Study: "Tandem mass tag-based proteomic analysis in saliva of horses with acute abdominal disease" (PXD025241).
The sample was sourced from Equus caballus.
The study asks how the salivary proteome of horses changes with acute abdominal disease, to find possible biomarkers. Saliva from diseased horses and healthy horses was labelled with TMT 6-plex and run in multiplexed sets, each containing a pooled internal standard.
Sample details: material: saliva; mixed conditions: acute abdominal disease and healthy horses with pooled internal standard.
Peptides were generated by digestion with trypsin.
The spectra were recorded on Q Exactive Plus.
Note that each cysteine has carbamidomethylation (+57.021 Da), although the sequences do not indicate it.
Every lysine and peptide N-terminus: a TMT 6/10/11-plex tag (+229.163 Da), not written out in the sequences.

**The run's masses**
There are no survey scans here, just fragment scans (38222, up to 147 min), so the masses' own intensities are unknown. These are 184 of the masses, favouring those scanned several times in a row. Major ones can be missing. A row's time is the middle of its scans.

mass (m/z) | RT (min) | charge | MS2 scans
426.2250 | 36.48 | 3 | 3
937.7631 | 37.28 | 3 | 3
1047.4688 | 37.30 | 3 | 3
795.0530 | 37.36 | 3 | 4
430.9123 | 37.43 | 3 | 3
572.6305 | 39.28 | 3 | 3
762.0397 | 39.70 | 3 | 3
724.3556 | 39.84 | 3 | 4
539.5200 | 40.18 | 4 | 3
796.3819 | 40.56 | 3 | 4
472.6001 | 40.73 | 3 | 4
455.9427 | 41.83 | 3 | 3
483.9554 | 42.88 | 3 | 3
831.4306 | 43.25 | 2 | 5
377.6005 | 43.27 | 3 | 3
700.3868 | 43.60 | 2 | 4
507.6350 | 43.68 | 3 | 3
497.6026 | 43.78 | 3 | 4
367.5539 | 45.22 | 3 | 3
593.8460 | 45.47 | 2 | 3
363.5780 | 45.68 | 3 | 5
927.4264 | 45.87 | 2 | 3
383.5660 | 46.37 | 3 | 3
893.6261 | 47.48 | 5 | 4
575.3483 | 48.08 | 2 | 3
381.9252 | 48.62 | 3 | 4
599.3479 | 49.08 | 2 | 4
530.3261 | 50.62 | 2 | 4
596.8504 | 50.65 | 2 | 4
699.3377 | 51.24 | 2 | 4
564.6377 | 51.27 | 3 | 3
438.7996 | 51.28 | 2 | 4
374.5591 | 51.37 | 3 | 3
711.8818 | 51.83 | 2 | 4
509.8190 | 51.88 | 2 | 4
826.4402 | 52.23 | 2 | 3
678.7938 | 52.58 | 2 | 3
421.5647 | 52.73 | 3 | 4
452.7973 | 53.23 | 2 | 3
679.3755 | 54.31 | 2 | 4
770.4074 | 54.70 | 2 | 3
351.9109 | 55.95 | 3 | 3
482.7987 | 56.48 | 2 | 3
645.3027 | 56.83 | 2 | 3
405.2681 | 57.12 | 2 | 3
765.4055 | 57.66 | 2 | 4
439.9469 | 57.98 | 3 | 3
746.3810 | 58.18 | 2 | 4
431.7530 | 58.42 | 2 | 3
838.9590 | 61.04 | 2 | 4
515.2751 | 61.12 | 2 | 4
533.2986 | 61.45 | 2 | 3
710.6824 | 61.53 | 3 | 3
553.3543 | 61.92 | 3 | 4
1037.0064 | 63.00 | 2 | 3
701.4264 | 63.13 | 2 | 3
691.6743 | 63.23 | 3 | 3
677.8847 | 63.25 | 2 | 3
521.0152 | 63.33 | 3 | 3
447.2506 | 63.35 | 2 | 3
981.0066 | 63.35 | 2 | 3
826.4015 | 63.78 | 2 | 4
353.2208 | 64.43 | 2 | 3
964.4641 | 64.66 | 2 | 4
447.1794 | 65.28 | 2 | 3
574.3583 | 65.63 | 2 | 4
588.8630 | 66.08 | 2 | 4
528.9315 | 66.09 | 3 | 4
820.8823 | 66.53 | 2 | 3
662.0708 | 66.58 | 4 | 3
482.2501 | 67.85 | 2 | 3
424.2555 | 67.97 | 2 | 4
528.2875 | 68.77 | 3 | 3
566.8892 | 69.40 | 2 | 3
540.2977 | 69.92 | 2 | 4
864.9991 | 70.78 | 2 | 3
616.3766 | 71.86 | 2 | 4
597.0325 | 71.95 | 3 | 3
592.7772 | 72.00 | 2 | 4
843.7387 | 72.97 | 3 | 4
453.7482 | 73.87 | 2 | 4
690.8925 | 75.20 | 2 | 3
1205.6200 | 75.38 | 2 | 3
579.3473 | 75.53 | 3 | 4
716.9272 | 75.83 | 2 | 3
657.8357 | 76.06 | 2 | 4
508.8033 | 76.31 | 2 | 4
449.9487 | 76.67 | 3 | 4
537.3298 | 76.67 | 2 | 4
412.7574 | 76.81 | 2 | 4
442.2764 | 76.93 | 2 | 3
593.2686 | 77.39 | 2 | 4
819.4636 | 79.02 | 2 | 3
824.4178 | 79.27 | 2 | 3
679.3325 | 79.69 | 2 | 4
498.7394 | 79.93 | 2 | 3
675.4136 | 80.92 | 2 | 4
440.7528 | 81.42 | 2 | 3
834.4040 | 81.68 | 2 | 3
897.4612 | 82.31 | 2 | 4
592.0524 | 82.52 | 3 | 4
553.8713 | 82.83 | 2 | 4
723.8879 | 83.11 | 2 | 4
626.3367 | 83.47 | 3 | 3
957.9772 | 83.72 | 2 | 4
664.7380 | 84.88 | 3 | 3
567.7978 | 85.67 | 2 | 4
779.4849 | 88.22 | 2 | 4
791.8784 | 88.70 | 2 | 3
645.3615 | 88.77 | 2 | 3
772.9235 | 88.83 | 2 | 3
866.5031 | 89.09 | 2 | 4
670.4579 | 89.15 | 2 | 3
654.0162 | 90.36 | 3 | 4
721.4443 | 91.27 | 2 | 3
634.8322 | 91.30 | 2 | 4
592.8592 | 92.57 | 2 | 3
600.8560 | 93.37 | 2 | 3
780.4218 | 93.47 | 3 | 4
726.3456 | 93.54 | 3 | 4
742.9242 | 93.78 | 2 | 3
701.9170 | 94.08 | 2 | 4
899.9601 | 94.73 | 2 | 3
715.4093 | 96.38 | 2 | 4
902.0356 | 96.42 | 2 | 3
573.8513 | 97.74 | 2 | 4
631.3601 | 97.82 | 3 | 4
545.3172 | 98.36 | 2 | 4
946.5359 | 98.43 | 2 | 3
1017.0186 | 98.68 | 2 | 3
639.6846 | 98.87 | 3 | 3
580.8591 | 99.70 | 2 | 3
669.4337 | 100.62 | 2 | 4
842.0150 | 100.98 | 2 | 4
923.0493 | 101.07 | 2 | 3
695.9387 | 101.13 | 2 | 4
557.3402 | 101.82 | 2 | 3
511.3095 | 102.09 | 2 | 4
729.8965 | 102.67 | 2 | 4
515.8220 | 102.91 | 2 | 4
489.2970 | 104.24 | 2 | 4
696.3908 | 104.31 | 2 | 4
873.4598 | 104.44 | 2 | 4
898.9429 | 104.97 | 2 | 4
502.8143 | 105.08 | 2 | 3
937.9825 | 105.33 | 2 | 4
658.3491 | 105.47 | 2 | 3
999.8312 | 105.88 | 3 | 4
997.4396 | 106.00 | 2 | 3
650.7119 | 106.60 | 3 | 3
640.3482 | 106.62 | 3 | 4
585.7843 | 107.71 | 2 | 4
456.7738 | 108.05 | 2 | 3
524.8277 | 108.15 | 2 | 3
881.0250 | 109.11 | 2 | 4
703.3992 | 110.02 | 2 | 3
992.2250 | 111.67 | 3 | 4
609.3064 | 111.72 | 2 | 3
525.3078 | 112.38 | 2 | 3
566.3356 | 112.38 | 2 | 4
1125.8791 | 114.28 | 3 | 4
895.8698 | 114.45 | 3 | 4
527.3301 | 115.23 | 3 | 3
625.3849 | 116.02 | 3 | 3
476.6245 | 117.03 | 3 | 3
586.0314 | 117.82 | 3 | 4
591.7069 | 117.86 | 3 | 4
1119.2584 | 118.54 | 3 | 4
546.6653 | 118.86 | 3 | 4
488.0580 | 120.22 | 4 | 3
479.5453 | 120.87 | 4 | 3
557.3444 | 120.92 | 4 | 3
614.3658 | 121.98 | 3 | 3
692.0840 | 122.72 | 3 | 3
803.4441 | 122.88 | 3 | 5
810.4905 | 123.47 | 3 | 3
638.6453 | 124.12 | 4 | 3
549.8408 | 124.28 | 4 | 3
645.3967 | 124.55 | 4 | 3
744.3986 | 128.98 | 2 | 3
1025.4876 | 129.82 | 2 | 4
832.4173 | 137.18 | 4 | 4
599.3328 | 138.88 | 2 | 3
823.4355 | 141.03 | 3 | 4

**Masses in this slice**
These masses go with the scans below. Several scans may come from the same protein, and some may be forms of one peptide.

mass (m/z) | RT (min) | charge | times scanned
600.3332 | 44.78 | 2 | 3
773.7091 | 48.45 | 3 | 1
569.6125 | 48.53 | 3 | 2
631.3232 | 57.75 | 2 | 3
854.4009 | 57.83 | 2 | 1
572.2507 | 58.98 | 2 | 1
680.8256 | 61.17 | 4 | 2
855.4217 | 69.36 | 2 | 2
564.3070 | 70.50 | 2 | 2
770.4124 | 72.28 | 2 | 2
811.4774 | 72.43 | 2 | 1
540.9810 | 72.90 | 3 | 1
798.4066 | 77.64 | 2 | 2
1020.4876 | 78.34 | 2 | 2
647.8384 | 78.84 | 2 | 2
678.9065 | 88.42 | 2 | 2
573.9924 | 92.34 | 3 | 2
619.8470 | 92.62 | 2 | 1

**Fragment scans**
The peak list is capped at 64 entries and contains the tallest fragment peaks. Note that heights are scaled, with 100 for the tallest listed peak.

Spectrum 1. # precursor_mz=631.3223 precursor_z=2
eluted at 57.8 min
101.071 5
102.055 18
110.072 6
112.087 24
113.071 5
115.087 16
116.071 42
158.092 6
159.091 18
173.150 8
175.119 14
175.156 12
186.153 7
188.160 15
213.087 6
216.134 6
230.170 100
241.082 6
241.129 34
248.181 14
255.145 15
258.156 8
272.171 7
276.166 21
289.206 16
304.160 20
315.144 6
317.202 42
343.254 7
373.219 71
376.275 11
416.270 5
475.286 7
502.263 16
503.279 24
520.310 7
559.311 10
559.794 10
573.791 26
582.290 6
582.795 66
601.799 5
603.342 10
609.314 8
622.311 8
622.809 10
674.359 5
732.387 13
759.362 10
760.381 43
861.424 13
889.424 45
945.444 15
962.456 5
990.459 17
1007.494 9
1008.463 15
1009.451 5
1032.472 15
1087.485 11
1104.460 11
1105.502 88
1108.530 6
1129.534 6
Peak assignments:
116.071	y1
272.171	y2
373.219	y3
502.263	y4
759.362	y6
945.444	y7
317.202	b1
503.279	b2
760.381	b4
889.424	b5
573.791	b7++
255.145	y2-NH3
1129.534	b7-NH3
289.206	a1
475.286	a2
603.342	a3
732.387	a4
861.424	a5
622.311	precursor-H2O++
622.809	precursor-NH3++
101.071	Q immonium
102.055	E immonium
112.087	R-NH3 immonium
159.091	W immonium
230.170	intact tag
Proposed sequence: SWQEETRP (confident, 99%)
Protein: Fc gamma binding protein (FCGBP, A0A3Q2I7S8)

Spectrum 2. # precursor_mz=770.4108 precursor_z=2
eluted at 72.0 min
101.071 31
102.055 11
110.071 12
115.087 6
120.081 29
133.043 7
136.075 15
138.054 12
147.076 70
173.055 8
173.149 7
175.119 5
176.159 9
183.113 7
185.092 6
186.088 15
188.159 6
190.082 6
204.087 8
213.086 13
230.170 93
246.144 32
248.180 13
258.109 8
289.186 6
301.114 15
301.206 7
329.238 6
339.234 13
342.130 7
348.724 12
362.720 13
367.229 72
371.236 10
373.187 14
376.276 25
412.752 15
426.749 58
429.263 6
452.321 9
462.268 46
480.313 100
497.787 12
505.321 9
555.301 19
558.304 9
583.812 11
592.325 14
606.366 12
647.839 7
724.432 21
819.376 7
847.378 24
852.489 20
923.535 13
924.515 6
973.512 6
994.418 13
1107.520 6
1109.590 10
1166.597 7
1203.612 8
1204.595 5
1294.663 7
Peak assignments:
147.076	y1
246.144	y2
367.229	b1
480.313	b2
724.432	b4
852.489	b5
923.535	b6
462.268	b6++
497.787	b7++
1109.590	b8
555.301	b8++
583.812	b9++
1294.663	b10
647.839	b10++
339.234	a1
452.321	a2
173.055	internal DG
186.088	internal GQ
258.109	internal AAD
301.114	internal DGQ
373.187	internal PFQ
101.071	Q immonium
110.071	H immonium
120.081	F immonium
230.170	intact tag
Proposed sequence: HLPFQAADGQVQ (confident, 99%)
Protein: Fc gamma binding protein (FCGBP, A0A3Q2I7S8)

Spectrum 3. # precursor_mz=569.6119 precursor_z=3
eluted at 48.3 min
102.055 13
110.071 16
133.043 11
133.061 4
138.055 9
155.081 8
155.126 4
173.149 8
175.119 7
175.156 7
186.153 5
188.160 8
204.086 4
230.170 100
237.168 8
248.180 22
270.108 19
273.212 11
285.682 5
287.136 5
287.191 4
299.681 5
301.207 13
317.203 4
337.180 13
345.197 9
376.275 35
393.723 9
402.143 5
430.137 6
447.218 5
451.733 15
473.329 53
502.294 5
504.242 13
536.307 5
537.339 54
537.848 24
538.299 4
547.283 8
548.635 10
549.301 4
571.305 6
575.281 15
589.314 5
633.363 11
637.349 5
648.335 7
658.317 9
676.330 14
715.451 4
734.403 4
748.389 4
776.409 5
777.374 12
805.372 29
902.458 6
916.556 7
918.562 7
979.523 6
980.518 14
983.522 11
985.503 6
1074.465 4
Peak assignments:
376.275	y1
473.329	y2
237.168	y2++
633.363	y3
748.389	y4
902.458	y6
451.733	y6++
287.191	b1
447.218	b2
504.242	b3
575.281	b4
676.330	b5
805.372	b6
1074.465	b9
658.317	b5-H2O
547.283	a4
648.335	a5
777.374	a6
270.108	internal PGD
430.137	internal PGDC
102.055	E immonium
133.043	C(cam) immonium
230.170	intact tag
Proposed sequence: GCGATEPGDCPK (confident, 99%)
Protein: Fc gamma binding protein (FCGBP, A0A3Q2I7S8)

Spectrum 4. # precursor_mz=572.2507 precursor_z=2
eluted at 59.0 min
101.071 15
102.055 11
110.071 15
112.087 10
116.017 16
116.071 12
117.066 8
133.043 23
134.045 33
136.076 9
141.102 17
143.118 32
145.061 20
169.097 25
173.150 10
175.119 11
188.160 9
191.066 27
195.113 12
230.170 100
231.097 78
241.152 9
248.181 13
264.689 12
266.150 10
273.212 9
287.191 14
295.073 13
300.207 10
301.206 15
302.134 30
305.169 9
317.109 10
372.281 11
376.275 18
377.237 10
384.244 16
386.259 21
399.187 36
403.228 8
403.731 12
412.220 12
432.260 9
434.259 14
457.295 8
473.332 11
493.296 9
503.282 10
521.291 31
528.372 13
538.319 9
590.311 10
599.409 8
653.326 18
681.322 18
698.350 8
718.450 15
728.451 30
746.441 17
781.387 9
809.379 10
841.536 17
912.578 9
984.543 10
Peak assignments:
134.045	y1
191.066	y2
377.237	b1
434.259	b2
521.291	b3
681.322	b4
809.379	b5
317.109	y4-H2O
503.282	b3-H2O
493.296	a3
653.326	a4
781.387	a5
101.071	Q immonium
133.043	C(cam) immonium
230.170	intact tag
Proposed sequence: FGSCQGSGD (confident, 99%)
Protein: Fc gamma binding protein (FCGBP, A0A3Q2I7S8)

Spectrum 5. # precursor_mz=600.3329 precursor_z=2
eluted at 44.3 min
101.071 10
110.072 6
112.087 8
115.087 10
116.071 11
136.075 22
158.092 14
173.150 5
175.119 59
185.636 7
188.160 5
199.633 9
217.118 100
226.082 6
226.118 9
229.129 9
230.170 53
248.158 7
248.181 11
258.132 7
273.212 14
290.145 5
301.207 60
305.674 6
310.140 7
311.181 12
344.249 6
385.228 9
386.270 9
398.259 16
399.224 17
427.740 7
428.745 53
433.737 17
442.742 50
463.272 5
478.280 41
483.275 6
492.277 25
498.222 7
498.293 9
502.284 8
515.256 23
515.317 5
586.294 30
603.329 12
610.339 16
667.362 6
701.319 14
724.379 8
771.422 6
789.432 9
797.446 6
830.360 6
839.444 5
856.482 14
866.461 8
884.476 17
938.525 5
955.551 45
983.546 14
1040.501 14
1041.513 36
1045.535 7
Peak assignments:
175.119	y1
502.284	b3
603.329	b4
789.432	b6
158.092	y1-NH3
229.129	y2-NH3
586.294	b4-NH3
771.422	b6-H2O
101.071	Q immonium
112.087	R-NH3 immonium
136.075	Y immonium
230.170	intact tag
Proposed sequence: GSQTVSYAR with an M+2 precursor (probable, 90%)
Protein: Fc gamma binding protein (FCGBP, A0A3Q2I7S8)

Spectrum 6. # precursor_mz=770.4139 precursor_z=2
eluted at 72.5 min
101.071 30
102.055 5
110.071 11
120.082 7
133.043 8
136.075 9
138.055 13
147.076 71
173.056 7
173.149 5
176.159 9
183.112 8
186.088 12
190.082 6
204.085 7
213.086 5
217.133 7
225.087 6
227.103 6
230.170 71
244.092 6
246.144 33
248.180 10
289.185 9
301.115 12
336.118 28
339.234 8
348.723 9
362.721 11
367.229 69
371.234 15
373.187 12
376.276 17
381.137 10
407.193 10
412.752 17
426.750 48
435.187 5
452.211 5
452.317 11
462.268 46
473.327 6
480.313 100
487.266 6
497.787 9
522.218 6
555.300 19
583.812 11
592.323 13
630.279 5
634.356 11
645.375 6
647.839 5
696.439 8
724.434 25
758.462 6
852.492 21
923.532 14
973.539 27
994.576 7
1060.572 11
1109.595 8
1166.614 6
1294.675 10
Same precursor as scan 2. The peaks in common include scan 2's b7++, b8, b8++, b9++, b10, b10++, y1 and y2.
Peak assignments:
147.076	y1
246.144	y2
367.229	b1
480.313	b2
724.434	b4
852.492	b5
923.532	b6
462.268	b6++
994.576	b7
497.787	b7++
1109.595	b8
555.300	b8++
1166.614	b9
583.812	b9++
1294.675	b10
647.839	b10++
339.234	a1
452.317	a2
696.439	a4
173.056	internal DG
186.088	internal GQ
244.092	internal ADG
301.115	internal DGQ
373.187	internal PFQ
101.071	Q immonium
110.071	H immonium
120.082	F immonium
230.170	intact tag
Proposed sequence: HLPFQAADGQVQ (confident, 99%)
Protein: Fc gamma binding protein (FCGBP, A0A3Q2I7S8)

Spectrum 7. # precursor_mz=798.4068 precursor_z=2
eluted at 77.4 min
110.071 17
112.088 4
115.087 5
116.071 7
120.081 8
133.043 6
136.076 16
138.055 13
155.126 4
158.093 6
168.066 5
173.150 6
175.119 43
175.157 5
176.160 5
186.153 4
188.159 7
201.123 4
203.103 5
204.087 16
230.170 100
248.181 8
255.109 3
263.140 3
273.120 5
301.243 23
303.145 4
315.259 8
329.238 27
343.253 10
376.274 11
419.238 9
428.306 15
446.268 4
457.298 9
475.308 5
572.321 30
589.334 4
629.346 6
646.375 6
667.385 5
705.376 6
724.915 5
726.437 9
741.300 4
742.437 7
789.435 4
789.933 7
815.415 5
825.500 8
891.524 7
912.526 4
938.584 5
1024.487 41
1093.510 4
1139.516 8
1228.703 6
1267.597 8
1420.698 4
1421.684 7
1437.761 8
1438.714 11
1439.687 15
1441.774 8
Peak assignments:
175.119	y1
741.300	y6
1024.487	y9
1139.516	y10
329.238	b1
457.298	b2
572.321	b3
629.346	b4
742.437	b5
912.526	b7
1421.684	b11
158.093	y1-NH3
273.120	y2-NH3
301.243	a1
112.088	R-NH3 immonium
133.043	C(cam) immonium
136.076	Y immonium
230.170	intact tag
Proposed sequence: VQN(+0.98)GLLGCYADR (confident, 99%)
Protein: Fc gamma binding protein (FCGBP, A0A3Q2I7S8)

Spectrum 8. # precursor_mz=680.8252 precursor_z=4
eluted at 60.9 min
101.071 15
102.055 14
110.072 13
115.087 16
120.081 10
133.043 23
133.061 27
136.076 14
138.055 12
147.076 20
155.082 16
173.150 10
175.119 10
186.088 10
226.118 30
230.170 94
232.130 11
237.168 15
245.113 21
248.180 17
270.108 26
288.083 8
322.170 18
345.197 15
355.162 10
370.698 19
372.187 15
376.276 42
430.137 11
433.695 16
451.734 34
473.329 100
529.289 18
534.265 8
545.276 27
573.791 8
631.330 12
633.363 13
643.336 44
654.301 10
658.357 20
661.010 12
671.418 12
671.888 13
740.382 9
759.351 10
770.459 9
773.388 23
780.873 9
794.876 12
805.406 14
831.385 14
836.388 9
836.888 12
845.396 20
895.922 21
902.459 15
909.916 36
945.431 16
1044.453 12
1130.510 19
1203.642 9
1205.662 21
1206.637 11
Compared with scan 3, this peptide measures about 1013.46 Da heavier. Recurring here: that scan's y1, y2, y2++, y3, y6 and y6++.
Peak assignments:
376.276	y1
473.329	y2
237.168	y2++
633.363	y3
805.406	y5
902.459	y6
451.734	y6++
654.301	y16+++
573.791	b7++
759.351	b11++
794.876	b12++
845.396	b13++
909.916	b14++
836.388	b13-H2O++
836.888	b13-NH3++
270.108	internal PGD
430.137	internal PGDC
101.071	Q immonium
102.055	E immonium
133.043	C(cam) immonium
230.170	intact tag
Proposed sequence: SWQEETRPGCGATEPGDCPK (confident, 99%)
Protein: Fc gamma binding protein (FCGBP, A0A3Q2I7S8)

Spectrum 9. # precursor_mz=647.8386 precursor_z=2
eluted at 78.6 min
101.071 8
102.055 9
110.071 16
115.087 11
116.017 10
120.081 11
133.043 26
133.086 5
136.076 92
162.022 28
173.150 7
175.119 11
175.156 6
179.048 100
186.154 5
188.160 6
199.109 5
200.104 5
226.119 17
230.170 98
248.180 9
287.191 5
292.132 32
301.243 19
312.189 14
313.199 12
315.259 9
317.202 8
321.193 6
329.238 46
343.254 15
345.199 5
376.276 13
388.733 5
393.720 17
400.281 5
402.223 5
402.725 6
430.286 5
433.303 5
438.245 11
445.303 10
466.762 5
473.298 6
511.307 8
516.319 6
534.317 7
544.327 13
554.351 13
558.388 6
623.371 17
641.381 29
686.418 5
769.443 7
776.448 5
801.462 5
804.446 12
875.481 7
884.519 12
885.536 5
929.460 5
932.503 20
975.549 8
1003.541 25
Peak assignments:
179.048	y1
292.132	y2
329.238	b1
554.351	b3
641.381	b4
804.446	b5
875.481	b6
932.503	b7
1003.541	b8
623.371	b4-H2O
301.243	a1
776.448	a5
975.549	a8
200.104	internal AGA
226.119	internal PQ
101.071	Q immonium
133.043	C(cam) immonium
136.076	Y immonium
230.170	intact tag
Proposed sequence: VPQSYAGALC (confident, 99%)
Protein: Fc gamma binding protein (FCGBP, A0A3Q2I7S8)

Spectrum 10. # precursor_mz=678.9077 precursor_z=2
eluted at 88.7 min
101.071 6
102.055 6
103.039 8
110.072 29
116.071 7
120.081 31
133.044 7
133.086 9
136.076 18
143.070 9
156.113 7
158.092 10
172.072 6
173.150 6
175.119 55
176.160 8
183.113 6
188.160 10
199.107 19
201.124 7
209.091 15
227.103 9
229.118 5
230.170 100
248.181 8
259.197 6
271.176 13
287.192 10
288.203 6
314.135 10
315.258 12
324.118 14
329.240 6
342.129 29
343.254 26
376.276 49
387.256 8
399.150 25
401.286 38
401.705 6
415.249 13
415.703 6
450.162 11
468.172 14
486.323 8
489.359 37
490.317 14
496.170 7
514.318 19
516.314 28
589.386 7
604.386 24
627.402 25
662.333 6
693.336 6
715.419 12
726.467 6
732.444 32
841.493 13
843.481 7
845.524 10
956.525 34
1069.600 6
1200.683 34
Peak assignments:
175.119	y1
288.203	y2
401.286	y3
516.314	y4
287.192	b1
415.249	b2
514.318	b3
627.402	b4
726.467	b5
841.493	b6
956.525	b7
1069.600	b8
158.092	y1-NH3
271.176	y2-NH3
259.197	a1
387.256	a2
486.323	a3
101.071	Q immonium
230.170	intact tag
Proposed sequence: GQVLVDDILR (confident, 99%)
Protein: Fc gamma binding protein (FCGBP, A0A3Q2I7S8)

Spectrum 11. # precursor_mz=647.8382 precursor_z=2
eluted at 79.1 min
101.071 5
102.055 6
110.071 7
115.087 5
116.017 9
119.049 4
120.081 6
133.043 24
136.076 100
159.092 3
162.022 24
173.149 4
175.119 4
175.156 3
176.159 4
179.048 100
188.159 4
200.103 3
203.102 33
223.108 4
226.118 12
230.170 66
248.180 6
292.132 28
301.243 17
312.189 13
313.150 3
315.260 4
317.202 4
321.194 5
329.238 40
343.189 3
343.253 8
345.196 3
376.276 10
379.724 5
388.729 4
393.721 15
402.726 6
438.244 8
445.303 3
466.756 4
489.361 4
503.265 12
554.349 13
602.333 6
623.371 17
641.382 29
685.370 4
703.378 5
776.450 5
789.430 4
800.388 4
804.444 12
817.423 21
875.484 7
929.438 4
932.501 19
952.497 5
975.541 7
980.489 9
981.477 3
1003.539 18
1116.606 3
Same precursor as scan 9. Shared peaks include that scan's b3, b4, b5, b6, b7, b8, y1 and y2.
Peak assignments:
179.048	y1
292.132	y2
329.238	b1
554.349	b3
641.382	b4
804.444	b5
875.484	b6
932.501	b7
1003.539	b8
623.371	b4-H2O
301.243	a1
776.450	a5
975.541	a8
200.103	internal AGA
226.118	internal PQ
313.150	internal PQS
101.071	Q immonium
133.043	C(cam) immonium
136.076	Y immonium
230.170	intact tag
Proposed sequence: VPQSYAGALC (confident, 99%)
Protein: Fc gamma binding protein (FCGBP, A0A3Q2I7S8)

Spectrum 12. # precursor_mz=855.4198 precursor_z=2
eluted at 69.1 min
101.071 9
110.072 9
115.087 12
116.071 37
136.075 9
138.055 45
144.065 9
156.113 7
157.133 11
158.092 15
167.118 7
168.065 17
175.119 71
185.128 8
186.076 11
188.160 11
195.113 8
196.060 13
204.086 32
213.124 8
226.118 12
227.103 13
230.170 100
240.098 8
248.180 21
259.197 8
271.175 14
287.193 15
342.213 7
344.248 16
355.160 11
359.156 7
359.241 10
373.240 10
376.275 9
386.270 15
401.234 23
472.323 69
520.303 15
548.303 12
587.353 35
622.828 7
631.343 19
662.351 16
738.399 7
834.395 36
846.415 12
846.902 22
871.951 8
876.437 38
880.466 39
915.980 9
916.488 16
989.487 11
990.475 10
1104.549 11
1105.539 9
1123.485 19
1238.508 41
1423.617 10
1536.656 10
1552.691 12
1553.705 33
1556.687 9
Peak assignments:
175.119	y1
359.241	y3
472.323	y4
587.353	y5
876.437	y8
287.193	b1
401.234	b2
548.303	b3
662.351	b4
834.395	b6
1123.485	b9
1238.508	b10
158.092	y1-NH3
271.175	y2-NH3
342.213	y3-NH3
259.197	a1
373.240	a2
520.303	a3
846.415	precursor-H2O++
846.902	precursor-NH3++
157.133	internal LA-CO
185.128	internal LA
230.170	intact tag
Proposed sequence: GNFNGDSSDDLALR (confident, 99%)
Protein: Fc gamma binding protein (FCGBP, A0A3Q2I7S8)

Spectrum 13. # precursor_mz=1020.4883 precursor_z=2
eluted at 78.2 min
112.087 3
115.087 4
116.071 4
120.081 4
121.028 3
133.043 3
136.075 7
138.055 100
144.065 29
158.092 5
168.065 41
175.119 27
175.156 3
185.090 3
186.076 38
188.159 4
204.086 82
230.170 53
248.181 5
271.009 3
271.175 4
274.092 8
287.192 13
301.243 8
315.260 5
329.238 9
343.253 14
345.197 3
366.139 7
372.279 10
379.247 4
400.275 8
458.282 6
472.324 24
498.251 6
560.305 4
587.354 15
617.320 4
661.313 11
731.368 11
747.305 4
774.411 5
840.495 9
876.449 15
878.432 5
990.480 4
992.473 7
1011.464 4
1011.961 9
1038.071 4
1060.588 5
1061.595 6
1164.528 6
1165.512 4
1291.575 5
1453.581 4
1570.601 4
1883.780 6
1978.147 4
Relative to scan 12, the neutral mass is about 330.14 Da heavier. Recurring here: scan 12's b1, y1, y4, y5 and y8. Moved by the same mass: scan 12's b2 to 731.368 (b5 here), b3 to 878.432 (b6 here), b4 to 992.473 (b7 here), b6 to 1164.528 (b9 here).
Peak assignments:
175.119	y1
472.324	y4
587.354	y5
876.449	y8
287.192	b1
400.275	b2
560.305	b3
617.320	b4
731.368	b5
878.432	b6
992.473	b7
1164.528	b9
158.092	y1-NH3
271.175	y2-NH3
1291.575	y12-H2O
372.279	a2
1011.961	precursor-NH3++
112.087	R-NH3 immonium
120.081	F immonium
133.043	C(cam) immonium
230.170	intact tag
Proposed sequence: GLCGNFNGDSSDDLALR (confident, 99%)
Protein: Fc gamma binding protein (FCGBP, A0A3Q2I7S8)

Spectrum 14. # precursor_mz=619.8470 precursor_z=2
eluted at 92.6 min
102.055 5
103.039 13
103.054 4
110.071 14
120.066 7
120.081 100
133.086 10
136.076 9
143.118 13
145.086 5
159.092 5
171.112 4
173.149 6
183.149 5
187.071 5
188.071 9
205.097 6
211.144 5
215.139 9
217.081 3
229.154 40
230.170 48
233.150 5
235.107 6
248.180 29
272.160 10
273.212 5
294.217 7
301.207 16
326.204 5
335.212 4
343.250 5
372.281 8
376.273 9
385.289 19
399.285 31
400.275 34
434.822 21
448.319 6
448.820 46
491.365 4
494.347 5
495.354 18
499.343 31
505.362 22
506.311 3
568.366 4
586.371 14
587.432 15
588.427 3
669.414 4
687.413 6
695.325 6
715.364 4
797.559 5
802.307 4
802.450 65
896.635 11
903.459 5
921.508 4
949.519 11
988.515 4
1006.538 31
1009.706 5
Peak assignments:
120.066	y1
233.150	y2
301.207	b1
400.275	b2
499.343	b3
586.371	b4
802.450	b6
949.519	b7
1006.538	b8
102.055	y1-H2O
215.139	y2-H2O
272.160	y3-H2O
568.366	b4-H2O
669.414	b5-H2O
273.212	a1
372.281	a2
143.118	internal GL-CO
171.112	internal GL
205.097	internal FG
217.081	internal TD
120.081	F immonium
230.170	intact tag
Proposed sequence: AVVSTDFGLT (confident, 99%)
Protein: Fc gamma binding protein (FCGBP, A0A3Q2I7S8)

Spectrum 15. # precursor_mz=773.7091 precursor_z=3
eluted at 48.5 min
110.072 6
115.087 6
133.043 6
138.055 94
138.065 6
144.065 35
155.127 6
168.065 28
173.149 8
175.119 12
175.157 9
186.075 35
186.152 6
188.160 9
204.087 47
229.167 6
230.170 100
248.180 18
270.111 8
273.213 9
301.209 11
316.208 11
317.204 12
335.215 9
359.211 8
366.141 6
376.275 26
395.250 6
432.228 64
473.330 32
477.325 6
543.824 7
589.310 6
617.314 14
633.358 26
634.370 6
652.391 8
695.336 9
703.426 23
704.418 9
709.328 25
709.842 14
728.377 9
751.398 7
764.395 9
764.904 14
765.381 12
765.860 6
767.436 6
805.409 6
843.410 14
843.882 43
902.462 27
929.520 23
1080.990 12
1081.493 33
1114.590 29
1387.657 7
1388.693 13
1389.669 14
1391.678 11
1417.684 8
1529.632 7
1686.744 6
Compared with scan 8, this peptide measures about 401.17 Da lighter. Recurring here: scan 8's y1, y2, y3, y5 and y6. Moved by the same mass, divided by the ion's charge: scan 8's b14++ to 709.328 (b11++ here).
Peak assignments:
376.275	y1
473.330	y2
633.358	y3
805.409	y5
902.462	y6
359.211	b1
589.310	b3
1417.684	b11
709.328	b11++
1686.744	b14
843.882	b14++
728.377	b4-NH3
1389.669	a11
133.043	C(cam) immonium
230.170	intact tag
Proposed sequence: EETRPGCGATEPGDCPK (probable, 90%)
Protein: Fc gamma binding protein (FCGBP, A0A3Q2I7S8)

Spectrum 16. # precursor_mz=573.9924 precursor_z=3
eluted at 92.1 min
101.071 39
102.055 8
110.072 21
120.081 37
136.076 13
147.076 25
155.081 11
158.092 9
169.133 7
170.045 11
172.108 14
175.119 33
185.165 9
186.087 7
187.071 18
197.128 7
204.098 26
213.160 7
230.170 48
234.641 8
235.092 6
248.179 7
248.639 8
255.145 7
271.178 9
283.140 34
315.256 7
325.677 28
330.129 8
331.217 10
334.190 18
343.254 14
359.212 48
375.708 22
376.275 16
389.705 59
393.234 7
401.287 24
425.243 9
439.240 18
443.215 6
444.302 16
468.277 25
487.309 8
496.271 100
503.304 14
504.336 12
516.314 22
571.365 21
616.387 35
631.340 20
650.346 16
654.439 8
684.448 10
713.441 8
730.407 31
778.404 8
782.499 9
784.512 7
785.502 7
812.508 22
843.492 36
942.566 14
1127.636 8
Relative to scan 10, the neutral mass is about 363.15 Da heavier. The peaks in common include scan 10's y1, y3 and y4. Moved by the same mass: scan 10's b1 to 650.346 (b4 here), b2 to 778.404 (b5 here).
Peak assignments:
175.119	y1
401.287	y3
516.314	y4
631.340	y5
730.407	y6
843.492	y7
942.566	y8
1127.636	y10
359.212	b1
496.271	b2
248.639	b2++
650.346	b4
325.677	b4++
778.404	b5
389.705	b5++
439.240	b6++
158.092	y1-NH3
271.178	y2-NH3
331.217	a1
468.277	a2
155.081	internal PG
185.165	internal VL-CO
186.087	internal GQ
213.160	internal VL
283.140	internal PGQ
330.129	internal VDD
443.215	internal LVDD
101.071	Q immonium
102.055	E immonium
110.072	H immonium
230.170	intact tag
Proposed sequence: EHPGQVLVDDILR (confident, 99%)
Protein: Fc gamma binding protein (FCGBP, A0A3Q2I7S8)

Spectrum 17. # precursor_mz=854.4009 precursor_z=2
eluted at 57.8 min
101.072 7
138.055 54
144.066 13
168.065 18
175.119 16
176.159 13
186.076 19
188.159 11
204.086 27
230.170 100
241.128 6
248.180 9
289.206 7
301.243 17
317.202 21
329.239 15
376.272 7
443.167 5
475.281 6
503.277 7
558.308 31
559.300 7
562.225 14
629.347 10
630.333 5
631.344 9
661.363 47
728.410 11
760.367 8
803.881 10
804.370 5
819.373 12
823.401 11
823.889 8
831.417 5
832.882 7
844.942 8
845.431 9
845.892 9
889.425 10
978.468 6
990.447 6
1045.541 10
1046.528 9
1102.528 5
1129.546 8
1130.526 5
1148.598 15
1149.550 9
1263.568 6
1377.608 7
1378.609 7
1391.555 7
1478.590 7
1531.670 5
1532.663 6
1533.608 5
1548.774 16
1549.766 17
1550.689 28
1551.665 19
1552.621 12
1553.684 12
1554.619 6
Relative to scan 1, this peptide measures about 446.16 Da heavier. The peaks in common include scan 1's b1, b2 and b5. Moved by the same mass: scan 1's y1 to 562.225 (y6 here), y3 to 819.373 (y8 here).
Peak assignments:
562.225	y6
819.373	y8
317.202	b1
503.277	b2
631.344	b3
889.425	b5
1129.546	b7-NH3
289.206	a1
475.281	a2
845.892	precursor-NH3++
101.072	Q immonium
230.170	intact tag
Proposed sequence: SWQEETRPGCGAT (possible, 55%)
Protein: Fc gamma binding protein (FCGBP, A0A3Q2I7S8), if the peptide is right

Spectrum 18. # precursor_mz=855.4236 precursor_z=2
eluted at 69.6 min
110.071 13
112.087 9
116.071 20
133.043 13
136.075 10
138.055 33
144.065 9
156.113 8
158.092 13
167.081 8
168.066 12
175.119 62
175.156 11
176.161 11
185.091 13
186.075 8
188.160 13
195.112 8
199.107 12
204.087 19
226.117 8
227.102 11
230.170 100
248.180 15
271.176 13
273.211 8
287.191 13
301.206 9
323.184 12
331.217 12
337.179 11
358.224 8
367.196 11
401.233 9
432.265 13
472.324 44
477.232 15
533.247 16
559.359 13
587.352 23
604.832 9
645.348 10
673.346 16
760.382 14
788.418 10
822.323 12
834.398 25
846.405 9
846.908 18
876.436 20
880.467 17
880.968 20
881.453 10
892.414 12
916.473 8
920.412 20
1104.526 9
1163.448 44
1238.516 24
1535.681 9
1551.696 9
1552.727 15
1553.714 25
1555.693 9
The same precursor as scan 12. The peaks in common include scan 12's b1, b2, b6, b10, y1, y4, y5 and y8.
Peak assignments:
175.119	y1
472.324	y4
587.352	y5
876.436	y8
287.191	b1
401.233	b2
834.398	b6
1238.516	b10
158.092	y1-NH3
271.176	y2-NH3
846.405	precursor-H2O++
846.908	precursor-NH3++
112.087	R-NH3 immonium
230.170	intact tag
Proposed sequence: GNFNGDSSDDLALR (likely, 65%)
Protein: Fc gamma binding protein (FCGBP, A0A3Q2I7S8), if the peptide is right

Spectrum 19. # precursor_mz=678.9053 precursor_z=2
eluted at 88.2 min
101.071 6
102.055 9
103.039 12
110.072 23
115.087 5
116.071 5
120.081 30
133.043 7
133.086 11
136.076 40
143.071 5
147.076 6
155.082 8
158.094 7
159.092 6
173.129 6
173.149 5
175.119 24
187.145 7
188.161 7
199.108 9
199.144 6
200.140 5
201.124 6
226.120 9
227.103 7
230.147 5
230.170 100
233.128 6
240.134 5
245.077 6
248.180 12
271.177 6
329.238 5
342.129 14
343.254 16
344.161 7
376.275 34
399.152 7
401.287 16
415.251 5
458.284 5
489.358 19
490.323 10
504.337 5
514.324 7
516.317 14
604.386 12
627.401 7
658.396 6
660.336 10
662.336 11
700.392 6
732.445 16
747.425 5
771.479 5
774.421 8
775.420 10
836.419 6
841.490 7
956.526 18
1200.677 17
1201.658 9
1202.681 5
Same precursor as scan 10. Shared peaks include that scan's b2, b3, b4, b6, b7, y1, y3 and y4.
Peak assignments:
175.119	y1
401.287	y3
516.317	y4
415.251	b2
514.324	b3
627.401	b4
841.490	b6
956.526	b7
158.094	y1-NH3
271.177	y2-NH3
101.071	Q immonium
230.170	intact tag
Proposed sequence: GQVLVDDILR (confident, 99%)
Protein: Fc gamma binding protein (FCGBP, A0A3Q2I7S8)

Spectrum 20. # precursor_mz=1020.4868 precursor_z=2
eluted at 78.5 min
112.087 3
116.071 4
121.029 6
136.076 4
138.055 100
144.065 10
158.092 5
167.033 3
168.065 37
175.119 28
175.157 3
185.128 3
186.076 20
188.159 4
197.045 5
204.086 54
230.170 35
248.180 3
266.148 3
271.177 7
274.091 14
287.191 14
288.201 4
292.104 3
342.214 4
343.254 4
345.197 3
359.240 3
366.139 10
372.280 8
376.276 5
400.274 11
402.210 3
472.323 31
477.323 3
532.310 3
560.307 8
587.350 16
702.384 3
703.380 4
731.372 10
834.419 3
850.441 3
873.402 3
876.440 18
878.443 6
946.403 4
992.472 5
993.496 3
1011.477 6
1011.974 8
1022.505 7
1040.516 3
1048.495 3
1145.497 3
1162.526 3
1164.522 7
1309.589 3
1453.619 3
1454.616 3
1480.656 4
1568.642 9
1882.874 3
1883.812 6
Same precursor as scan 13 and at about the same time. The peaks in common include that scan's b5, b6, b7, b9, y1, y4, y5 and y8.
Peak assignments:
175.119	y1
288.201	y2
359.240	y3
472.323	y4
587.350	y5
702.384	y6
876.440	y8
1048.495	y10
1162.526	y11
1309.589	y12
1480.656	y14
287.191	b1
400.274	b2
560.307	b3
731.372	b5
878.443	b6
992.472	b7
1164.522	b9
1453.619	b12
1568.642	b13
158.092	y1-NH3
271.177	y2-NH3
342.214	y3-NH3
1145.497	y11-NH3
372.280	a2
532.310	a3
850.441	a6
1011.477	precursor-H2O++
1011.974	precursor-NH3++
112.087	R-NH3 immonium
230.170	intact tag
1454.616	b12 13C
Proposed sequence: GLCGNFNGDSSDDLALR (confident, 99%)
Protein: Fc gamma binding protein (FCGBP, A0A3Q2I7S8)

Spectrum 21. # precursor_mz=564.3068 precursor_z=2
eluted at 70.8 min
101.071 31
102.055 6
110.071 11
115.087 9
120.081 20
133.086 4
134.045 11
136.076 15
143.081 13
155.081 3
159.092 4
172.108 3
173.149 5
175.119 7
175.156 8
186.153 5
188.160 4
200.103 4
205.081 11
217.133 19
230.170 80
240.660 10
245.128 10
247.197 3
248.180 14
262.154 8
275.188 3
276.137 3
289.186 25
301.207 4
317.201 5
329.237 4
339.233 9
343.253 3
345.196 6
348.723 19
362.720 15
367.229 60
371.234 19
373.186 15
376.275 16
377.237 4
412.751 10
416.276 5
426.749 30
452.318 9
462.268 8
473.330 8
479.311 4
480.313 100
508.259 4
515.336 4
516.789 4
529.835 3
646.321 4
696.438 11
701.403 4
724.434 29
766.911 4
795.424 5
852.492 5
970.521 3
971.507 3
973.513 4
Against scan 2, this peptide measures about 412.21 Da lighter. Shared peaks include that scan's b1, b2, b4, b5 and b6++.
Peak assignments:
134.045	y1
205.081	y2
367.229	b1
480.313	b2
724.434	b4
362.720	b4++
852.492	b5
426.749	b5++
462.268	b6++
339.233	a1
452.318	a2
696.438	a4
115.087	internal AA-CO
143.081	internal AA
172.108	internal QA-CO
200.103	internal QA
217.133	internal PF-CO
245.128	internal PF
373.186	internal PFQ
101.071	Q immonium
110.071	H immonium
120.081	F immonium
230.170	intact tag
Proposed sequence: HLPFQAAD (confident, 98%)
Protein: Fc gamma binding protein (FCGBP, A0A3Q2I7S8)

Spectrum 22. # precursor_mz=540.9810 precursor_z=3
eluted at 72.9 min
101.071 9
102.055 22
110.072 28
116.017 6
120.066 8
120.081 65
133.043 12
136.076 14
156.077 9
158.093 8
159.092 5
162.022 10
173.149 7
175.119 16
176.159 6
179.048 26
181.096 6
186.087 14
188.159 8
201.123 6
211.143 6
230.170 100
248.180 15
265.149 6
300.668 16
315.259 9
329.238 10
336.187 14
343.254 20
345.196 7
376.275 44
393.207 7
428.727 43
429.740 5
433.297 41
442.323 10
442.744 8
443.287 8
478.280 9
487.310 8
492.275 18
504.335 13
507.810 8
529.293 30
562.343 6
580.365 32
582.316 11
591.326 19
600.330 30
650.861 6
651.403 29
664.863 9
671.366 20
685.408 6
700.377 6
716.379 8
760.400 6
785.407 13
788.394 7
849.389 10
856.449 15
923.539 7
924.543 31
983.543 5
Peak assignments:
376.275	y1
433.297	y2
580.365	y3
651.403	y4
529.293	b4
600.330	b5
671.366	b6
785.407	b7
856.449	b8
582.316	b5-H2O
101.071	Q immonium
120.081	F immonium
230.170	intact tag
Proposed sequence: GGGQAANALAFGK with an M+1 precursor (confident, 99%)
Protein: Fc gamma binding protein (FCGBP, A0A3Q2I7S8)

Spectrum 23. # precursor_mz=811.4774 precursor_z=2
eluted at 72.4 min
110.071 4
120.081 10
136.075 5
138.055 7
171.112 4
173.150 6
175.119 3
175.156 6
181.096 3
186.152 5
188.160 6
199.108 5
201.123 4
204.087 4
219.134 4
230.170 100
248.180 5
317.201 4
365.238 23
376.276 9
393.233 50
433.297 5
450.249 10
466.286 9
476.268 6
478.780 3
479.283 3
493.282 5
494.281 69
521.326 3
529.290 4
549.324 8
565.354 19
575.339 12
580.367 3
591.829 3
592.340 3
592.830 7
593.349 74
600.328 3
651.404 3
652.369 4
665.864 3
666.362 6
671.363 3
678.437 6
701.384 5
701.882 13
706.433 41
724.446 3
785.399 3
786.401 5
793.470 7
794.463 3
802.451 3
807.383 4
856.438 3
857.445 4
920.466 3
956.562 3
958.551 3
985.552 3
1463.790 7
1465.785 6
Peak assignments:
376.276	y1
433.297	y2
580.367	y3
651.404	y4
529.290	b4
600.328	b5
671.363	b6
785.399	b7
856.438	b8
120.081	F immonium
230.170	intact tag
786.401	b7 13C
857.445	b8 13C
Proposed sequence: GGGQAANALAFGK with an M+2 precursor (likely, 70%)
Protein: Fc gamma binding protein (FCGBP, A0A3Q2I7S8), if the peptide is right

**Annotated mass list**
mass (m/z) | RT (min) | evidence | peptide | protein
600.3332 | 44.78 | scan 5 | GSQTVSYAR with an M+2 precursor | FCGBP
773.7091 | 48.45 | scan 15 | EETRPGCGATEPGDCPK | FCGBP
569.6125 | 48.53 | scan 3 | GCGATEPGDCPK | FCGBP
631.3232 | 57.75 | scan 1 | SWQEETRP | FCGBP
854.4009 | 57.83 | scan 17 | SWQEETRPGCGAT (uncertain) | FCGBP, if the peptide is right
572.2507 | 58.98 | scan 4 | FGSCQGSGD | FCGBP
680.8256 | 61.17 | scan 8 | SWQEETRPGCGATEPGDCPK | FCGBP
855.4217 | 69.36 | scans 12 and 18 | GNFNGDSSDDLALR | FCGBP
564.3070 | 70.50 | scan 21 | HLPFQAAD | FCGBP
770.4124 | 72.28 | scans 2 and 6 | HLPFQAADGQVQ | FCGBP
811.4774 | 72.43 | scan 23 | GGGQAANALAFGK with an M+2 precursor (uncertain) | FCGBP, if the peptide is right
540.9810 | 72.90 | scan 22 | GGGQAANALAFGK with an M+1 precursor | FCGBP
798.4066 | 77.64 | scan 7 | VQN(+0.98)GLLGCYADR | FCGBP
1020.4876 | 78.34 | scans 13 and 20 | GLCGNFNGDSSDDLALR | FCGBP
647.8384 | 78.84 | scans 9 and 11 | VPQSYAGALC | FCGBP
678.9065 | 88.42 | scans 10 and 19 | GQVLVDDILR | FCGBP
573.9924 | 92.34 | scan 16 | EHPGQVLVDDILR | FCGBP
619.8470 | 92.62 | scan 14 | AVVSTDFGLT | FCGBP

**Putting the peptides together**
- Scans 1, 2, 3, 4, 5, 6, 7, 8, 9, 10, 11, 12, 13, 14, 15, 16, 19, 20, 21 and 22: 16 peptides of Fc gamma binding protein (FCGBP, A0A3Q2I7S8). These scans cover residues 552-572, 616-624, 640-664, 672-681 and 694-753 of its 2702 residues. Scans 17, 18 and 23 may belong here too.